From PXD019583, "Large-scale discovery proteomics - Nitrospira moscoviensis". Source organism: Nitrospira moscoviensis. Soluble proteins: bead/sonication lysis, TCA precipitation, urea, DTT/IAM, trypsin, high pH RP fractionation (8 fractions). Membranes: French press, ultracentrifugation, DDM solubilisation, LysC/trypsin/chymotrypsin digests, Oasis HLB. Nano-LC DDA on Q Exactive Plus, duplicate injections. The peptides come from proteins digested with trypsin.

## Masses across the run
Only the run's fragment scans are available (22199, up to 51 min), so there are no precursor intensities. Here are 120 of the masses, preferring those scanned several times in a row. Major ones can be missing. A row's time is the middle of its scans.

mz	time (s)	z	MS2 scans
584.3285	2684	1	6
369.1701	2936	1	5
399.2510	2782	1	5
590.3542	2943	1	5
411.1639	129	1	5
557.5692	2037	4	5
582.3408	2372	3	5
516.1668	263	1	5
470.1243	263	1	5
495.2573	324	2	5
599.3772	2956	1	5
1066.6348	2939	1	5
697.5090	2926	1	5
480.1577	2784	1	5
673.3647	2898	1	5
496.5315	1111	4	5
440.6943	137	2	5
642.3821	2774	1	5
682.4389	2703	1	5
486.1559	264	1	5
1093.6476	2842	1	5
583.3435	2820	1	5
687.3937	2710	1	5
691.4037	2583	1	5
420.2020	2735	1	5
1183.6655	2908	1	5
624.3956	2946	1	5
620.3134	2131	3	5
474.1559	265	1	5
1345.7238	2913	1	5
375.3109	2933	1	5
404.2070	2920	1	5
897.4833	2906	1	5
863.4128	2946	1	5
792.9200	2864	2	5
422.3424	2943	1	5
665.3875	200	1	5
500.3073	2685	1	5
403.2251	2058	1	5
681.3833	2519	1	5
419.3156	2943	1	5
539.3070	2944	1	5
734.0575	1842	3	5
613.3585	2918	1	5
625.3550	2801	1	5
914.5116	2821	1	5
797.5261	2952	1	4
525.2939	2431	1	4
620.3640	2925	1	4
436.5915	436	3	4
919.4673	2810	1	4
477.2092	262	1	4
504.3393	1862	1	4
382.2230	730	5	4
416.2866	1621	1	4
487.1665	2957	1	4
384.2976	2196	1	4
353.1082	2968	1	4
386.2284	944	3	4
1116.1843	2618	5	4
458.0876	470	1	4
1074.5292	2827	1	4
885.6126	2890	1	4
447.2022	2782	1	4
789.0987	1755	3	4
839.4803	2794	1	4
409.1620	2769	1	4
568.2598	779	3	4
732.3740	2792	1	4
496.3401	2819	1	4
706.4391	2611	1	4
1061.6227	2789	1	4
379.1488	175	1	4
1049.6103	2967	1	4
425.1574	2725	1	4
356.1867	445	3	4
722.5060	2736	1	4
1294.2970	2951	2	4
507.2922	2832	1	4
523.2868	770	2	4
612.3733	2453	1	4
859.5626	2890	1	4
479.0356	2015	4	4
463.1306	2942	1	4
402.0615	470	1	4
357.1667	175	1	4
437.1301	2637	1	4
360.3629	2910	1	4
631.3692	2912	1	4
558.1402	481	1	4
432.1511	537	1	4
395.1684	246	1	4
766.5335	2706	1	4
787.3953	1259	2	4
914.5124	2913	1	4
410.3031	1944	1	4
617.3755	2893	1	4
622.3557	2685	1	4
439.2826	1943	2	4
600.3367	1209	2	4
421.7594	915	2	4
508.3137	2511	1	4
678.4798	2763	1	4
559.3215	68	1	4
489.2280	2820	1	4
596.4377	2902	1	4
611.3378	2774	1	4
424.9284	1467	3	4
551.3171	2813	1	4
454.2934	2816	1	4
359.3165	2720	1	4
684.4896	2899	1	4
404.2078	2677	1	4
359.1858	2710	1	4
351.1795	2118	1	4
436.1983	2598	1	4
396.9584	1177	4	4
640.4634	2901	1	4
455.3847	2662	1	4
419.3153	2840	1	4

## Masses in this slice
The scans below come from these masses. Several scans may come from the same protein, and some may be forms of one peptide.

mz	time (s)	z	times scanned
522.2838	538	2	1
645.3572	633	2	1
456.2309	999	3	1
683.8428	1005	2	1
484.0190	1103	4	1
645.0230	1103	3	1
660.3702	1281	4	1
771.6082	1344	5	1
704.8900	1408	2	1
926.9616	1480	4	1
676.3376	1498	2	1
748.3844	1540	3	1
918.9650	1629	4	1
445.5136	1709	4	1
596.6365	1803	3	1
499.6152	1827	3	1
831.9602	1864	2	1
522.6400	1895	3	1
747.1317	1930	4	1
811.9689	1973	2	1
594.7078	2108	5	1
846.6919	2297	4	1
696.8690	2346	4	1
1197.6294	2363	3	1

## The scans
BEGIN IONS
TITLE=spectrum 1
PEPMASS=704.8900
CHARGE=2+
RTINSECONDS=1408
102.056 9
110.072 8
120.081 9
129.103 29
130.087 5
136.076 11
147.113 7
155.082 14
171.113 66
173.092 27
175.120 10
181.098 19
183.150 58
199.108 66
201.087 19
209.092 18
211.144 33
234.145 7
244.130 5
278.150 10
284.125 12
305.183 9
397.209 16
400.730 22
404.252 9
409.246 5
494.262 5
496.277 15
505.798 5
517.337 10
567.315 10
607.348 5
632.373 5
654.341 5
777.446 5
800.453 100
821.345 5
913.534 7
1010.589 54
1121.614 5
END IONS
Matched peaks: y1 (147.113) | y2 (234.145) | y3 (305.183) | y4 (404.252) | y5 (517.337) | y8 (800.453) | y8^2 (400.730) | y9 (913.534) | y10 (1010.589) | y10^2 (505.798) | b2 (201.087) | y1-H2O (129.103) | y1-NH3 (130.087) | a2 (173.092) | int. PAD (284.125) | int. LPAD (397.209) | int. PTPL (409.246) | int. PLPAD (494.262) | int. PADLV (496.277) | int. PADLVA (567.315) | int. PLPADL (607.348) | Imm-E (102.056)
First choice: AEPTPLPADLVASK
ID confidence: almost certain, 99%
Alternatives: -

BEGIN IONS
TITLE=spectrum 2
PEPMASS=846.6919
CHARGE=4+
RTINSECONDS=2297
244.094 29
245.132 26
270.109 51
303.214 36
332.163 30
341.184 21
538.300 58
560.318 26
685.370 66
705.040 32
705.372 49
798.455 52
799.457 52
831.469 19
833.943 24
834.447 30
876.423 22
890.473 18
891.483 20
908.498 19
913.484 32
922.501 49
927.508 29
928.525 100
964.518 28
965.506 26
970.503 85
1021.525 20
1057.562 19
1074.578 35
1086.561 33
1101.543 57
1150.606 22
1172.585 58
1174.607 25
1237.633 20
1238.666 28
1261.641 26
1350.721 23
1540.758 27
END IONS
Matched peaks: y4 (538.300) | y5 (685.370) | y6 (798.455) | y7 (913.484) | y8 (970.503) | y9 (1101.543) | y10 (1172.585) | y14 (1540.758) | b2 (245.132) | b7 (799.457) | b8 (927.508) | b9 (1074.578) | b10 (1237.633) | b11 (1350.721) | b15^2 (922.501) | b18^3 (705.040) | b9-NH3 (1057.562) | int. DQ (244.094) | int. PGD (270.109) | b18^3 iso1 (705.372)
First choice: MILGRLDQFYLKLDHPGDVAMGDLFTVYR
ID confidence: almost certain, 99%
Alternatives: -

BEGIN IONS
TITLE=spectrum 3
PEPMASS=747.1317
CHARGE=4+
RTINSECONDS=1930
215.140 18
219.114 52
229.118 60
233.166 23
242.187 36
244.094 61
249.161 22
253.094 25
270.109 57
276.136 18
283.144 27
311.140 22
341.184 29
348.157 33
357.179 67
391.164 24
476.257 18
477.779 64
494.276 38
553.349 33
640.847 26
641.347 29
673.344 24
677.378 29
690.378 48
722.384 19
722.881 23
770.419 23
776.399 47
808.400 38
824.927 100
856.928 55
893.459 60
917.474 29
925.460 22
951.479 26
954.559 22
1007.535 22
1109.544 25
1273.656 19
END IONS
Matched peaks: y3 (494.276) | y7 (954.559) | y7^2 (477.779) | y12^2 (722.384) | y14^2 (808.400) | y16^2 (925.460) | b2 (229.118) | b3 (357.179) | b10 (1273.656) | b15^2 (856.928) | y5-NH3 (677.378) | y12-CH4SO^2 (690.378) | y14-CH4SO^2 (776.399) | y16-CH4SO^2 (893.459) | int. PGD (270.109) | int. DQF (391.164) | y12^2 iso1 (722.881)
First choice: LDQFYLKLDHPGDVAM[+15.9949]GDLFTVYRR
ID confidence: highly likely, 90%
Alternatives: -

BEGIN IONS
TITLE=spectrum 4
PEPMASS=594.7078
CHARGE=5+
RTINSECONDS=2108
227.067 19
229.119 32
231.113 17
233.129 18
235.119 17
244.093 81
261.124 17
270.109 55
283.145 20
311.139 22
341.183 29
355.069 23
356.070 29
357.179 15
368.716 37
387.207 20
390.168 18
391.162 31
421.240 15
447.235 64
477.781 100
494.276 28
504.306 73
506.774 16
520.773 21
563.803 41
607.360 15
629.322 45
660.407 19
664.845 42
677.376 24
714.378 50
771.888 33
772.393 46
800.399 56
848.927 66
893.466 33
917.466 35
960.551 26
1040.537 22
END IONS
Relative to scan 3, this peptide measures about 16.00 Da lighter. Shared peaks include scan 3's b2, b3, y3 and y7^2. Shifted by that mass, divided by the ion's charge: that scan's y14^2 to 800.399, y16^2 to 917.466.
Matched peaks: y3 (494.276) | y6^2 (421.240) | y7^2 (477.781) | y9^2 (563.803) | y10^2 (629.322) | y11^2 (664.845) | y14^2 (800.399) | y15^2 (848.927) | y16^2 (917.466) | b2 (229.119) | b3 (357.179) | b12^2 (714.378) | b13^2 (771.888) | y5-NH3 (677.376) | int. HP (235.119) | int. DQ (244.093) | int. PGD (270.109) | int. FY-CO (283.145) | int. FY (311.139) | int. DQF (391.162) | b13^2 iso1 (772.393)
First choice: LDQFYLKLDHPGDVAMGDLFTVYRR
ID confidence: almost certain, 99%
Alternatives: -

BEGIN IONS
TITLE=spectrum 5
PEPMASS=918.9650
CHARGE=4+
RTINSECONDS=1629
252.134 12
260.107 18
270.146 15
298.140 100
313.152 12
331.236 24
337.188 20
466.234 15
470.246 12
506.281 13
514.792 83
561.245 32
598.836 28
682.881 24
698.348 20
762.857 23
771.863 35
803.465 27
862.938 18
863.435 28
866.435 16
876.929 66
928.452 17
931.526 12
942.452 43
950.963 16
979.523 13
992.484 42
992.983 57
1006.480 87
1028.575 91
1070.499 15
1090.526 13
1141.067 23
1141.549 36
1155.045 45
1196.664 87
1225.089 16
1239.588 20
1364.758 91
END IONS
Matched peaks: y3 (331.236) | y8 (803.465) | y9 (931.526) | y10 (1028.575) | y10^2 (514.792) | y12 (1196.664) | y12^2 (598.836) | y14 (1364.758) | y14^2 (682.881) | b5 (561.245) | b8 (992.484) | b14^2 (771.863) | b16^2 (876.929) | b17^2 (942.452) | b18^2 (1006.480) | b20^2 (1090.526) | b21^2 (1155.045) | y10-NH3^2 (506.281) | b14-H2O^2 (762.857) | int. MQ (260.107) | int. PAE (298.140) | int. PQS (313.152) | int. PAPA (337.188) | int. PAEPA (466.234) | int. PLMQ (470.246)
First choice: TMRGDRFQFTGASSPLMQPAEPAPAPQSSQAVLAK
ID confidence: highly likely, 90%
Alternatives: -

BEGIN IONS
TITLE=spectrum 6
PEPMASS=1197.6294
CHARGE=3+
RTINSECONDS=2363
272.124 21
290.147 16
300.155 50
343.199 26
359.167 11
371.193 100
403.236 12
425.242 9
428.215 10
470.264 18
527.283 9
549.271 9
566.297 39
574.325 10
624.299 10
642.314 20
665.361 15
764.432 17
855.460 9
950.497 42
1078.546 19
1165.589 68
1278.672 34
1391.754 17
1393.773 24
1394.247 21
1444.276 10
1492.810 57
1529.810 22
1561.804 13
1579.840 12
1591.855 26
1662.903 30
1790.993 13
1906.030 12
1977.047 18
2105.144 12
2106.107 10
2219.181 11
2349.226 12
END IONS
Matched peaks: y2 (290.147) | y3 (403.236) | y4 (566.297) | y5 (665.361) | y6 (764.432) | y8 (950.497) | y9 (1078.546) | y10 (1165.589) | y11 (1278.672) | y12 (1391.754) | y13 (1492.810) | y14 (1591.855) | y15 (1662.903) | y16 (1790.993) | y17 (1906.030) | y18 (1977.047) | y19 (2105.144) | b4 (371.193) | b5 (470.264) | b6 (527.283) | b7 (642.314) | y4-NH3 (549.271) | b7-H2O (624.299) | a4 (343.199) | int. VGD (272.124) | int. VAE (300.155) | int. LQAD (428.215)
First choice: AVAEVGDVSGM[+15.9949]IVELQADKAVTLLSQGEVVYLDR
ID confidence: almost certain, 98%
Alternatives: -

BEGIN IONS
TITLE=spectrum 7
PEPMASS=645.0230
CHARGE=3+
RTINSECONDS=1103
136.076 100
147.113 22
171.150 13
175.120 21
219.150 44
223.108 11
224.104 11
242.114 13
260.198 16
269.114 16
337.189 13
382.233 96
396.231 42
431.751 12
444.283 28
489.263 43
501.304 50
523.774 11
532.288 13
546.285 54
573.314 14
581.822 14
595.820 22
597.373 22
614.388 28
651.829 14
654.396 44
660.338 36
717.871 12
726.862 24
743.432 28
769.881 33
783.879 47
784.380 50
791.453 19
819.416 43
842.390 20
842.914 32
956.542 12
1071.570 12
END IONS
Matched peaks: y1 (147.113) | y2 (260.198) | y4 (444.283) | y5 (501.304) | y6 (614.388) | y7 (743.432) | y9 (956.542) | y10 (1071.570) | b5 (597.373) | b6 (654.396) | b7 (791.453) | b7^2 (396.231) | b8^2 (431.751) | b9^2 (489.263) | b10^2 (546.285) | b11^2 (595.820) | b12^2 (660.338) | b12-NH3^2 (651.829) | int. GPS-H2O (224.104) | int. GPS (242.114)
First choice: LVRVEGHADNVEIGPSLK
ID confidence: almost certain, 99%
Alternatives: -

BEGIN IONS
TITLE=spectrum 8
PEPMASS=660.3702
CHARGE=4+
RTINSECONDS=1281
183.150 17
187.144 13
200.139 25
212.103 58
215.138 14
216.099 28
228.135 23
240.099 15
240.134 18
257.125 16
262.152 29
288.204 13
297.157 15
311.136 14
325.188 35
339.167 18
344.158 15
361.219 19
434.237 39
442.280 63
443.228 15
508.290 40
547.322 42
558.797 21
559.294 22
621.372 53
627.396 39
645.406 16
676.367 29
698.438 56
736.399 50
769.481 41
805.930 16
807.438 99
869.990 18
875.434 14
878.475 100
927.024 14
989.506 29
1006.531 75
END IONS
Matched peaks: no ion series assigned
First choice: unidentified

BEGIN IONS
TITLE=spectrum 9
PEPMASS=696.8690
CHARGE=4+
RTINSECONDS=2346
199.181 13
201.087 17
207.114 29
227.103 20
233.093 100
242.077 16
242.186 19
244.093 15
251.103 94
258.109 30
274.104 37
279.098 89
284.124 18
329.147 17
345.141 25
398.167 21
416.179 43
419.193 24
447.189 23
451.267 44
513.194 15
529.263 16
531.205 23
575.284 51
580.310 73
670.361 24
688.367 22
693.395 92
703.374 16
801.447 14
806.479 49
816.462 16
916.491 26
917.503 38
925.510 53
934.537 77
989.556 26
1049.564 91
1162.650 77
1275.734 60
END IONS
Matched peaks: y3 (451.267) | y4 (580.310) | y5 (693.395) | y6 (806.479) | y7 (934.537) | y8 (1049.564) | y9 (1162.650) | y10 (1275.734) | y15^2 (925.510) | y16^2 (989.556) | b2 (279.098) | y7-NH3 (917.503) | a2 (251.103) | int. EA (201.087) | int. PE (227.103) | int. IK (242.186) | int. DQ (244.093) | int. GEA (258.109) | int. SGE (274.104) | int. PEG (284.124) | int. GEAA (329.147) | int. SGEA (345.141) | int. PEGY (447.189) | int. PEGYK (575.284) | int. PEGYKL (688.367)
First choice: YDSGEAAIKPEGYKLLDQLIEYLR
ID confidence: highly likely, 90%
Alternatives: -

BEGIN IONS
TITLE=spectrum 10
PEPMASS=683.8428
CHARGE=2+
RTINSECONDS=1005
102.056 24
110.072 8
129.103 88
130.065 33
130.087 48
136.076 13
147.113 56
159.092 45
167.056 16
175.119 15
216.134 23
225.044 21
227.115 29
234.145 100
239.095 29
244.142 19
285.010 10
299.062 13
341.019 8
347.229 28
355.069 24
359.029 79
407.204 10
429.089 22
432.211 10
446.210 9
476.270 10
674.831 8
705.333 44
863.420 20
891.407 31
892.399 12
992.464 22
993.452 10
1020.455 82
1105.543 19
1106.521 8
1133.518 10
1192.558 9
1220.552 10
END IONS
Matched peaks: y1 (147.113) | y2 (234.145) | y3 (347.229) | y4 (476.270) | y7 (863.420) | y7^2 (432.211) | b2 (244.142) | b3 (407.204) | b6 (705.333) | b7 (891.407) | b7^2 (446.210) | b8 (1020.455) | y1-H2O (129.103) | y1-NH3 (130.087) | y2-H2O (216.134) | y9-H2O (1105.543) | y9-NH3 (1106.521) | b2-NH3 (227.115) | a8 (992.464) | p-H2O^2 (674.831) | Imm-E (102.056) | Imm-Y (136.076) | Imm-W (159.092)
First choice: SRYPSNWELSK
ID confidence: almost certain, 99%
Alternatives: -

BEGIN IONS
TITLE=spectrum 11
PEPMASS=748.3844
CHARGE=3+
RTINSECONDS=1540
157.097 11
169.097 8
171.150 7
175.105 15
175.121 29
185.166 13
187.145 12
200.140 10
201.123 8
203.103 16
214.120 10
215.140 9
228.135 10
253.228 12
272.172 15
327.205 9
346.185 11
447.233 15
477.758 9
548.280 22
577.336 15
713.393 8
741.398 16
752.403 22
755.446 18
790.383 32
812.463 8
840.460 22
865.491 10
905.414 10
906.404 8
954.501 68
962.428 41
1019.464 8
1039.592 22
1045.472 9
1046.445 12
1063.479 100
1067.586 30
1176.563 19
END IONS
Matched peaks: y1 (175.121) | y3 (346.185) | y4 (447.233) | y5 (548.280) | y7 (790.383) | y8 (905.414) | y9 (962.428) | y10 (1063.479) | y11 (1176.563) | b2 (203.103) | b7 (741.398) | b8 (840.460) | b9 (954.501) | b9^2 (477.758) | b10 (1067.586) | y10-H2O (1045.472) | y10-NH3 (1046.445) | a2 (175.105) | a7 (713.393) | a8 (812.463) | a10 (1039.592) | int. IT-CO (187.145) | int. NL-CO (200.140) | int. VN (214.120) | int. IT (215.140) | int. NL (228.135) | int. IVN (327.205)
First choice: TTPRDGIVNLITGDNQTTGNR
ID confidence: almost certain, 99%
Alternatives: -

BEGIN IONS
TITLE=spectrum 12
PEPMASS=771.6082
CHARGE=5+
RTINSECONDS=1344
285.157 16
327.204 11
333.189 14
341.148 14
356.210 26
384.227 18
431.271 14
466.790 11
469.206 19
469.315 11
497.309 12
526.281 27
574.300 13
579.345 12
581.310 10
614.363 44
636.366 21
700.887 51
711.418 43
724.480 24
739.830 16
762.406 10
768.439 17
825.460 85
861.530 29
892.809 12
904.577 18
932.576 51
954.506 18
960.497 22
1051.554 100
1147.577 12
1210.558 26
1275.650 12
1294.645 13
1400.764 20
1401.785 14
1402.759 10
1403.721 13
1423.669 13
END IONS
Matched peaks: y3 (333.189) | y6 (614.363) | y7 (711.418) | y7^2 (356.210) | y8 (768.439) | y9 (825.460) | y10 (954.506) | y11 (1051.554) | y11^2 (526.281) | b6 (724.480) | b7 (861.530) | b7^2 (431.271) | b8 (932.576) | b8^2 (466.790) | b10^2 (579.345) | b11^2 (636.366) | b12 (1400.764) | b12^2 (700.887) | y12-H2O^2 (581.310) | a8 (904.577) | int. NEP (341.148) | int. PQNE (469.206)
First choice: RVEILLHAPQNEPPASVDRPQQAQQPEGGPPAISAR
ID confidence: highly likely, 90%
Alternatives: -

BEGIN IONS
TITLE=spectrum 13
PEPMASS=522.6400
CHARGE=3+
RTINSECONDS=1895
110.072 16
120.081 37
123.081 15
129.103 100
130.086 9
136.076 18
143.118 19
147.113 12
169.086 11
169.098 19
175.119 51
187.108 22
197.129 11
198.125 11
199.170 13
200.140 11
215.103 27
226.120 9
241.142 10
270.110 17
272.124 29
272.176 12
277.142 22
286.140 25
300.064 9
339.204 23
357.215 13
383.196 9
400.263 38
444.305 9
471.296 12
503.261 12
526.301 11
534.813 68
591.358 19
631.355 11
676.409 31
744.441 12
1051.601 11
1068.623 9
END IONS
Matched peaks: y1 (175.119) | y3 (444.305) | y6^2 (400.263) | y9 (1068.623) | y9^2 (534.813) | y10^2 (591.358) | y12^2 (676.409) | b2 (215.103) | b3 (272.124) | y9-NH3 (1051.601) | y9-NH3^2 (526.301) | a2 (187.108) | int. PGD (270.110) | int. DGL (286.140) | int. LPGD (383.196)
First choice: VDGLLPGDLLELRR
ID confidence: almost certain, 99%
Alternatives: -

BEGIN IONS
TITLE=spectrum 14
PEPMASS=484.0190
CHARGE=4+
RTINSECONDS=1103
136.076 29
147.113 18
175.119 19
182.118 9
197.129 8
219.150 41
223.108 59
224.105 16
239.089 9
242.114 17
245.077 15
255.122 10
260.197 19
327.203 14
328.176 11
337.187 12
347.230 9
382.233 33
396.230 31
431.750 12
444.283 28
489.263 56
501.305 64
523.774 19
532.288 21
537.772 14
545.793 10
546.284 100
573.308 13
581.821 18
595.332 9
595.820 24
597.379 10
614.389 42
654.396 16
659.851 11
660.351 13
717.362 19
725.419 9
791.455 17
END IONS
The same neutral mass as scan 7, in a different charge state and at about the same time. The peaks in common include scan 7's b9^2, b10^2, b11^2, y1, y2, y4, y5 and y6.
Matched peaks: y1 (147.113) | y2 (260.197) | y3 (347.230) | y4 (444.283) | y5 (501.305) | y6 (614.389) | b5 (597.379) | b6 (654.396) | b7 (791.455) | b7^2 (396.230) | b8^2 (431.750) | b9^2 (489.263) | b10^2 (546.284) | b11^2 (595.820) | y7-H2O (725.419) | b10-NH3^2 (537.772) | int. GPS-H2O (224.105) | int. GPS (242.114)
First choice: LVRVEGHADNVEIGPSLK
ID confidence: almost certain, 99%
Alternatives: -

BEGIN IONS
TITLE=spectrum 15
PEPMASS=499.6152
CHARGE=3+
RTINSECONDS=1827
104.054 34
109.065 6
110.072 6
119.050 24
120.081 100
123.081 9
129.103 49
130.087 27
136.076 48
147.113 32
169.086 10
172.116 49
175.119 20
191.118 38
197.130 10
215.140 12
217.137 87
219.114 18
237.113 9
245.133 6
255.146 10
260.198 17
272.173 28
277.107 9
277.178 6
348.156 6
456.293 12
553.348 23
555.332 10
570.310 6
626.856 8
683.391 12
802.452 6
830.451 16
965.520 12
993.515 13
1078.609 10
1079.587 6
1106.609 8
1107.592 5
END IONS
Matched peaks: y1 (147.113) | y2 (260.198) | y9^2 (570.310) | y10^2 (626.856) | y11^2 (683.391) | b2 (245.133) | y1-H2O (129.103) | y1-NH3 (130.087) | a2 (217.137) | Imm-M (104.054) | Imm-F (120.081) | Imm-Y (136.076)
First choice: MILGRLDQFYLK
ID confidence: highly likely, 90%
Alternatives: -

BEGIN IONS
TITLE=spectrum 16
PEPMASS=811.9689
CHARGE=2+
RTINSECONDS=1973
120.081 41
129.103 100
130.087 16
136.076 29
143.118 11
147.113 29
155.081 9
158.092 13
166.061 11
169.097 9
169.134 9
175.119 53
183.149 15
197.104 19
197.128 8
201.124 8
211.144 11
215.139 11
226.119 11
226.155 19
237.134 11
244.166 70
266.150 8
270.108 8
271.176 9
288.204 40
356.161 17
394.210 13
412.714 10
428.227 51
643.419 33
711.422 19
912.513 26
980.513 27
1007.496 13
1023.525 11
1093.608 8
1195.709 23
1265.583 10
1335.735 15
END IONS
Matched peaks: y1 (175.119) | y2 (288.204) | y5 (643.419) | y8 (912.513) | y11 (1195.709) | b4 (428.227) | b7 (711.422) | b10 (980.513) | b11 (1093.608) | b13 (1335.735) | y1-NH3 (158.092) | y2-NH3 (271.176) | b2-NH3 (197.104) | int. PGD (270.108)
First choice: GRVDGLLPGDLLELR
ID confidence: highly likely, 90%
Alternatives: -

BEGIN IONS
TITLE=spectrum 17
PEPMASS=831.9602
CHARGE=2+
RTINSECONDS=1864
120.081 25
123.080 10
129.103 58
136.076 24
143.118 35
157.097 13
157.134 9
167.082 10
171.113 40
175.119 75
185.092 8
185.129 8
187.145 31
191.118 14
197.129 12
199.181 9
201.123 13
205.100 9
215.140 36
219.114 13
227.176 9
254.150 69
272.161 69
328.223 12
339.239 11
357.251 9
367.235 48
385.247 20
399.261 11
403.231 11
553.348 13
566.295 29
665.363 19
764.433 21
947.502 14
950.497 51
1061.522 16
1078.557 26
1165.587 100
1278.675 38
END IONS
Relative to scan 6, this peptide measures about 1927.96 Da lighter. The peaks in common include scan 6's y3, y4, y5, y6, y8, y9, y10 and y11.
Matched peaks: y1 (175.119) | y3 (403.231) | y4 (566.295) | y5 (665.363) | y6 (764.433) | y8 (950.497) | y9 (1078.557) | y10 (1165.587) | y11 (1278.675) | b2 (171.113) | b3 (272.161) | b4 (385.247) | y9-NH3 (1061.522) | b3-H2O (254.150) | b4-H2O (367.235) | a2 (143.118) | a4 (357.251) | int. TL-CO (187.145) | int. TL-H2O (197.129) | int. LL-CO (199.181) | int. VT (201.123) | int. TL (215.140) | int. LL (227.176) | int. TLL (328.223) | Imm-Y (136.076)
First choice: AVTLLSQGEVVYLDR
ID confidence: almost certain, 99%
Alternatives: -

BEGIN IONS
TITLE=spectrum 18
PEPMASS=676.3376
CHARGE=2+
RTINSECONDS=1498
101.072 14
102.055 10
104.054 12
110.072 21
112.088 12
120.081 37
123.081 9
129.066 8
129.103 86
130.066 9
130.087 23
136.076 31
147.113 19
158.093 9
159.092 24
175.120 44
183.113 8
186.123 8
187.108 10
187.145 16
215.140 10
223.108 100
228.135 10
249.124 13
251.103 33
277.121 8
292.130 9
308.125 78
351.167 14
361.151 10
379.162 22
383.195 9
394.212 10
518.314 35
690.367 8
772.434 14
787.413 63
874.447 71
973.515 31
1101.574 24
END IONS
Matched peaks: y1 (175.120) | y4 (518.314) | y6 (690.367) | y7 (787.413) | y7^2 (394.212) | y8 (874.447) | y9 (973.515) | y11 (1101.574) | b2 (251.103) | b3 (308.125) | b4 (379.162) | y1-NH3 (158.093) | b4-H2O (361.151) | a2 (223.108) | a4 (351.167) | int. GA-CO (101.072) | int. GA (129.066) | int. VS (187.108) | int. GAV (228.135) | int. YGA (292.130) | int. PGDL (383.195) | Imm-M (104.054) | Imm-R-NH3 (112.088) | Imm-Y (136.076)
First choice: SYGAVSPGDLVMR
ID confidence: almost certain, 99%
Alternatives: -

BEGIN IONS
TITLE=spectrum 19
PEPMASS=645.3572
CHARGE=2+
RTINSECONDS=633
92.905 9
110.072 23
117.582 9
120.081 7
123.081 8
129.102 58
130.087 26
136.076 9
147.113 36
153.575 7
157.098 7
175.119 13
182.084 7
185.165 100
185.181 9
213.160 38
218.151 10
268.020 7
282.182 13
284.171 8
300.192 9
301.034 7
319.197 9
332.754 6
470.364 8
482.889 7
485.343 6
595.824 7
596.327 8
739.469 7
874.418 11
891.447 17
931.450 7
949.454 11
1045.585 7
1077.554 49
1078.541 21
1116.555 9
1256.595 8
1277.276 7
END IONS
Matched peaks: y1 (147.113) | y2 (218.151) | y3 (319.197) | y8 (891.447) | y10 (1077.554) | y11^2 (595.824) | b2 (213.160) | b3 (300.192) | y1-H2O (129.102) | y1-NH3 (130.087) | b3-H2O (282.182) | a2 (185.165) | y11^2 iso1 (596.327)
First choice: VLSVEDRTATAK
ID confidence: almost certain, 99%
Alternatives: -

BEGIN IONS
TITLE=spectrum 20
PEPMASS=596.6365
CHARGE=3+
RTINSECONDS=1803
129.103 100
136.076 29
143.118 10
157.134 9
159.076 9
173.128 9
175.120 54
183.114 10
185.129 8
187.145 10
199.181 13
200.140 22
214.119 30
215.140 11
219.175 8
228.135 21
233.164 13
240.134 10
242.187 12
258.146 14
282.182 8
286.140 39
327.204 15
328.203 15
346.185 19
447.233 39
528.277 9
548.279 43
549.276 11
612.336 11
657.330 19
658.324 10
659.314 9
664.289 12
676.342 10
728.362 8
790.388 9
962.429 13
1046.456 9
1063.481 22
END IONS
Relative to scan 11, this peptide measures about 455.24 Da lighter. The peaks in common include scan 11's y1, y3, y4, y5, y7, y9 and y10. Shifted by that mass: that scan's b10 to 612.336 (b6 here).
Matched peaks: y1 (175.120) | y3 (346.185) | y4 (447.233) | y5 (548.279) | y6 (676.342) | y7 (790.388) | y9 (962.429) | y10 (1063.481) | b3 (286.140) | b6 (612.336) | y6-H2O (658.324) | y6-NH3 (659.314) | y10-NH3 (1046.456) | a3 (258.146) | int. TG (159.076) | int. IT-CO (187.145) | int. NL-CO (200.140) | int. VN (214.119) | int. IT (215.140) | int. NL (228.135) | int. IVN (327.204)
First choice: DGIVNLITGDNQTTGNR
ID confidence: almost certain, 99%
Alternatives: -

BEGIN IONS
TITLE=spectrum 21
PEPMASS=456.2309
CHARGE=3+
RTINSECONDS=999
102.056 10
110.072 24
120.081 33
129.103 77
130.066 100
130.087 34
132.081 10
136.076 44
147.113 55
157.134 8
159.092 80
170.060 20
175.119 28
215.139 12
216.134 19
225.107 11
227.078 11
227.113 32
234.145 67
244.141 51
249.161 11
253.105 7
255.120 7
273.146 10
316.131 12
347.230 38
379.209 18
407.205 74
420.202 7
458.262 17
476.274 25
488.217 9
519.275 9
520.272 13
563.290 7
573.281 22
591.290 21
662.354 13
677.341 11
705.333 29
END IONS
The same neutral mass as scan 10, in a different charge state and at about the same time. Recurring here: that scan's b2, b3, b6, y1, y2, y3 and y4.
Matched peaks: y1 (147.113) | y2 (234.145) | y3 (347.230) | y4 (476.274) | y5 (662.354) | b2 (244.141) | b3 (407.205) | b5 (591.290) | b6 (705.333) | y1-H2O (129.103) | y1-NH3 (130.087) | y2-H2O (216.134) | y4-H2O (458.262) | b2-NH3 (227.113) | b5-H2O (573.281) | a3 (379.209) | a6 (677.341) | int. WE (316.131) | Imm-E (102.056) | Imm-Y (136.076) | Imm-W (159.092)
First choice: SRYPSNWELSK
ID confidence: almost certain, 99%
Alternatives: -

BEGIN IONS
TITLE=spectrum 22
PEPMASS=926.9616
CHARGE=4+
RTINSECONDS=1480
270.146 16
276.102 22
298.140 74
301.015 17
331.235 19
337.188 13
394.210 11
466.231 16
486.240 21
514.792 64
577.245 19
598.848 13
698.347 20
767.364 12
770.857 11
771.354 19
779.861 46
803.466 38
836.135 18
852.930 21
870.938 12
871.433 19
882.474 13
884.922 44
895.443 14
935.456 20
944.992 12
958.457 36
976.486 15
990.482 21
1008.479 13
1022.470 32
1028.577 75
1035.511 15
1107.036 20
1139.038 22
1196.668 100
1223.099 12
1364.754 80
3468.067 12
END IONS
Relative to scan 5, the neutral mass is about 31.99 Da heavier. Shared peaks include scan 5's y3, y8, y10, y10^2, y12 and y14. Moved by the same mass, divided by the ion's charge: that scan's b17^2 to 958.457, b18^2 to 1022.470.
Matched peaks: y3 (331.235) | y8 (803.466) | y10 (1028.577) | y10^2 (514.792) | y12 (1196.668) | y14 (1364.754) | b5 (577.245) | b8 (1008.479) | b14^2 (779.861) | b16^2 (884.922) | b17^2 (958.457) | b18^2 (1022.470) | b14-H2O^2 (770.857) | b14-NH3^2 (771.354) | int. M[+15.9949]Q (276.102) | int. PAE (298.140) | int. PAPA (337.188) | int. PAPQ (394.210) | int. PAEPA (466.231) | int. PLM[+15.9949]Q (486.240)
First choice: TM[+15.9949]RGDRFQFTGASSPLM[+15.9949]QPAEPAPAPQSSQAVLAK
ID confidence: highly likely, 90%
Alternatives: -

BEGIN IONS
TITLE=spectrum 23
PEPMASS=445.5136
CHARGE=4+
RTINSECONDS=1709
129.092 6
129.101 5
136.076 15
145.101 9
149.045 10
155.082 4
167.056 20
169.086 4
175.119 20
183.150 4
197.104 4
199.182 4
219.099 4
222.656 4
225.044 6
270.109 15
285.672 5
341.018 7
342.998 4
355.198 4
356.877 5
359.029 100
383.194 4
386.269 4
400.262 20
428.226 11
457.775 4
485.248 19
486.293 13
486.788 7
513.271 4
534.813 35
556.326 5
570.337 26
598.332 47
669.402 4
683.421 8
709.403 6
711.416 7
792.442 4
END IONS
Relative to scan 16, the neutral mass is about 156.10 Da heavier. Recurring here: that scan's b4, b7 and y1.
Matched peaks: y1 (175.119) | y3^2 (222.656) | y6^2 (400.262) | y7^2 (457.775) | y9^2 (534.813) | y9^3 (356.877) | b4 (428.226) | b5 (485.248) | b6 (598.332) | b7 (711.416) | y4-NH3 (556.326) | y5-NH3 (669.402) | b2-NH3 (197.104) | a6 (570.337) | a7 (683.421) | int. PG (155.082) | int. PGD (270.109) | int. LPGD (383.194)
First choice: GRVDGLLPGDLLELRR
ID confidence: almost certain, 99%
Alternatives: -

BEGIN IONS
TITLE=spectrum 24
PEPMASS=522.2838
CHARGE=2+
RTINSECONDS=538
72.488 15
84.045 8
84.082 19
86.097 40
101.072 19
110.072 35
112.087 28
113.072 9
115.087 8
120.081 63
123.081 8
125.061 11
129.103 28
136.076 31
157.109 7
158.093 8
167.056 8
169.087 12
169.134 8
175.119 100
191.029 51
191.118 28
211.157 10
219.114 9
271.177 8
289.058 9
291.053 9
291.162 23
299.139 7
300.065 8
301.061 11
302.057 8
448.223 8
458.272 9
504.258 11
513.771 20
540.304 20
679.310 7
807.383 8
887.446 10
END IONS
Matched peaks: y1 (175.119) | y4 (504.258) | y7 (887.446) | b4 (540.304) | y1-H2O (157.109) | y1-NH3 (158.093) | p-NH3^2 (513.771) | Imm-H (110.072) | Imm-R-NH3 (112.087) | Imm-F (120.081)
First choice: RVFHPMTR
ID confidence: highly likely, 90%
Alternatives: -

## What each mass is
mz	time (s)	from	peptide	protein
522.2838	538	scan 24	RVFHPMTR	OmpA-like domain-containing protein (A0A0K2G6X2)
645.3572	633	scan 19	VLSVEDRTATAK	OmpA-like domain-containing protein (A0A0K2G6X2)
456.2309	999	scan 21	SRYPSNWELSK	OmpA-like domain-containing protein (A0A0K2G6X2)
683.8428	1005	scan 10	SRYPSNWELSK	OmpA-like domain-containing protein (A0A0K2G6X2)
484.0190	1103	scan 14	LVRVEGHADNVEIGPSLK	OmpA-like domain-containing protein (A0A0K2G6X2)
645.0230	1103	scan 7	LVRVEGHADNVEIGPSLK	OmpA-like domain-containing protein (A0A0K2G6X2)
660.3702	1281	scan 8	unlabelled	-
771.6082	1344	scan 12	RVEILLHAPQNEPPASVDRPQQAQQPEGGPPAISAR	OmpA-like domain-containing protein (A0A0K2G6X2)
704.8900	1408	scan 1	AEPTPLPADLVASK	OmpA-like domain-containing protein (A0A0K2G6X2)
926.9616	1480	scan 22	TM[+15.9949]RGDRFQFTGASSPLM[+15.9949]QPAEPAPAPQSSQAVLAK	OmpA-like domain-containing protein (A0A0K2G6X2)
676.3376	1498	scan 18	SYGAVSPGDLVMR	OmpA-like domain-containing protein (A0A0K2G6X2)
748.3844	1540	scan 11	TTPRDGIVNLITGDNQTTGNR	OmpA-like domain-containing protein (A0A0K2G6X2)
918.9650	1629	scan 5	TMRGDRFQFTGASSPLMQPAEPAPAPQSSQAVLAK	OmpA-like domain-containing protein (A0A0K2G6X2)
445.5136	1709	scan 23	GRVDGLLPGDLLELRR	OmpA-like domain-containing protein (A0A0K2G6X2)
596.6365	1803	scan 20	DGIVNLITGDNQTTGNR	OmpA-like domain-containing protein (A0A0K2G6X2)
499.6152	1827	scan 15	MILGRLDQFYLK	OmpA-like domain-containing protein (A0A0K2G6X2)
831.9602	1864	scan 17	AVTLLSQGEVVYLDR	OmpA-like domain-containing protein (A0A0K2G6X2)
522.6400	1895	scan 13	VDGLLPGDLLELRR	OmpA-like domain-containing protein (A0A0K2G6X2)
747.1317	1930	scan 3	LDQFYLKLDHPGDVAM[+15.9949]GDLFTVYRR	OmpA-like domain-containing protein (A0A0K2G6X2)
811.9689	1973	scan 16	GRVDGLLPGDLLELR	OmpA-like domain-containing protein (A0A0K2G6X2)
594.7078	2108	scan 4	LDQFYLKLDHPGDVAMGDLFTVYRR	OmpA-like domain-containing protein (A0A0K2G6X2)
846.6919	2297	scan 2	MILGRLDQFYLKLDHPGDVAMGDLFTVYR	OmpA-like domain-containing protein (A0A0K2G6X2)
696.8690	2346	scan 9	YDSGEAAIKPEGYKLLDQLIEYLR	OmpA-like domain-containing protein (A0A0K2G6X2)
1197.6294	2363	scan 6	AVAEVGDVSGM[+15.9949]IVELQADKAVTLLSQGEVVYLDR	OmpA-like domain-containing protein (A0A0K2G6X2)

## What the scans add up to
- Scans 1, 2, 3, 4, 5, 6, 7, 9, 10, 11, 12, 13, 14, 15, 16, 17, 18, 19, 20, 21, 22, 23 and 24: 19 peptides of OmpA-like domain-containing protein (NITMOv2_0169, A0A0K2G6X2). These scans cover residues 48-98, 101-108, 138-150, 161-210, 225-236, 244-292, 315-338, 345-373 and 419-454 of its 519 residues.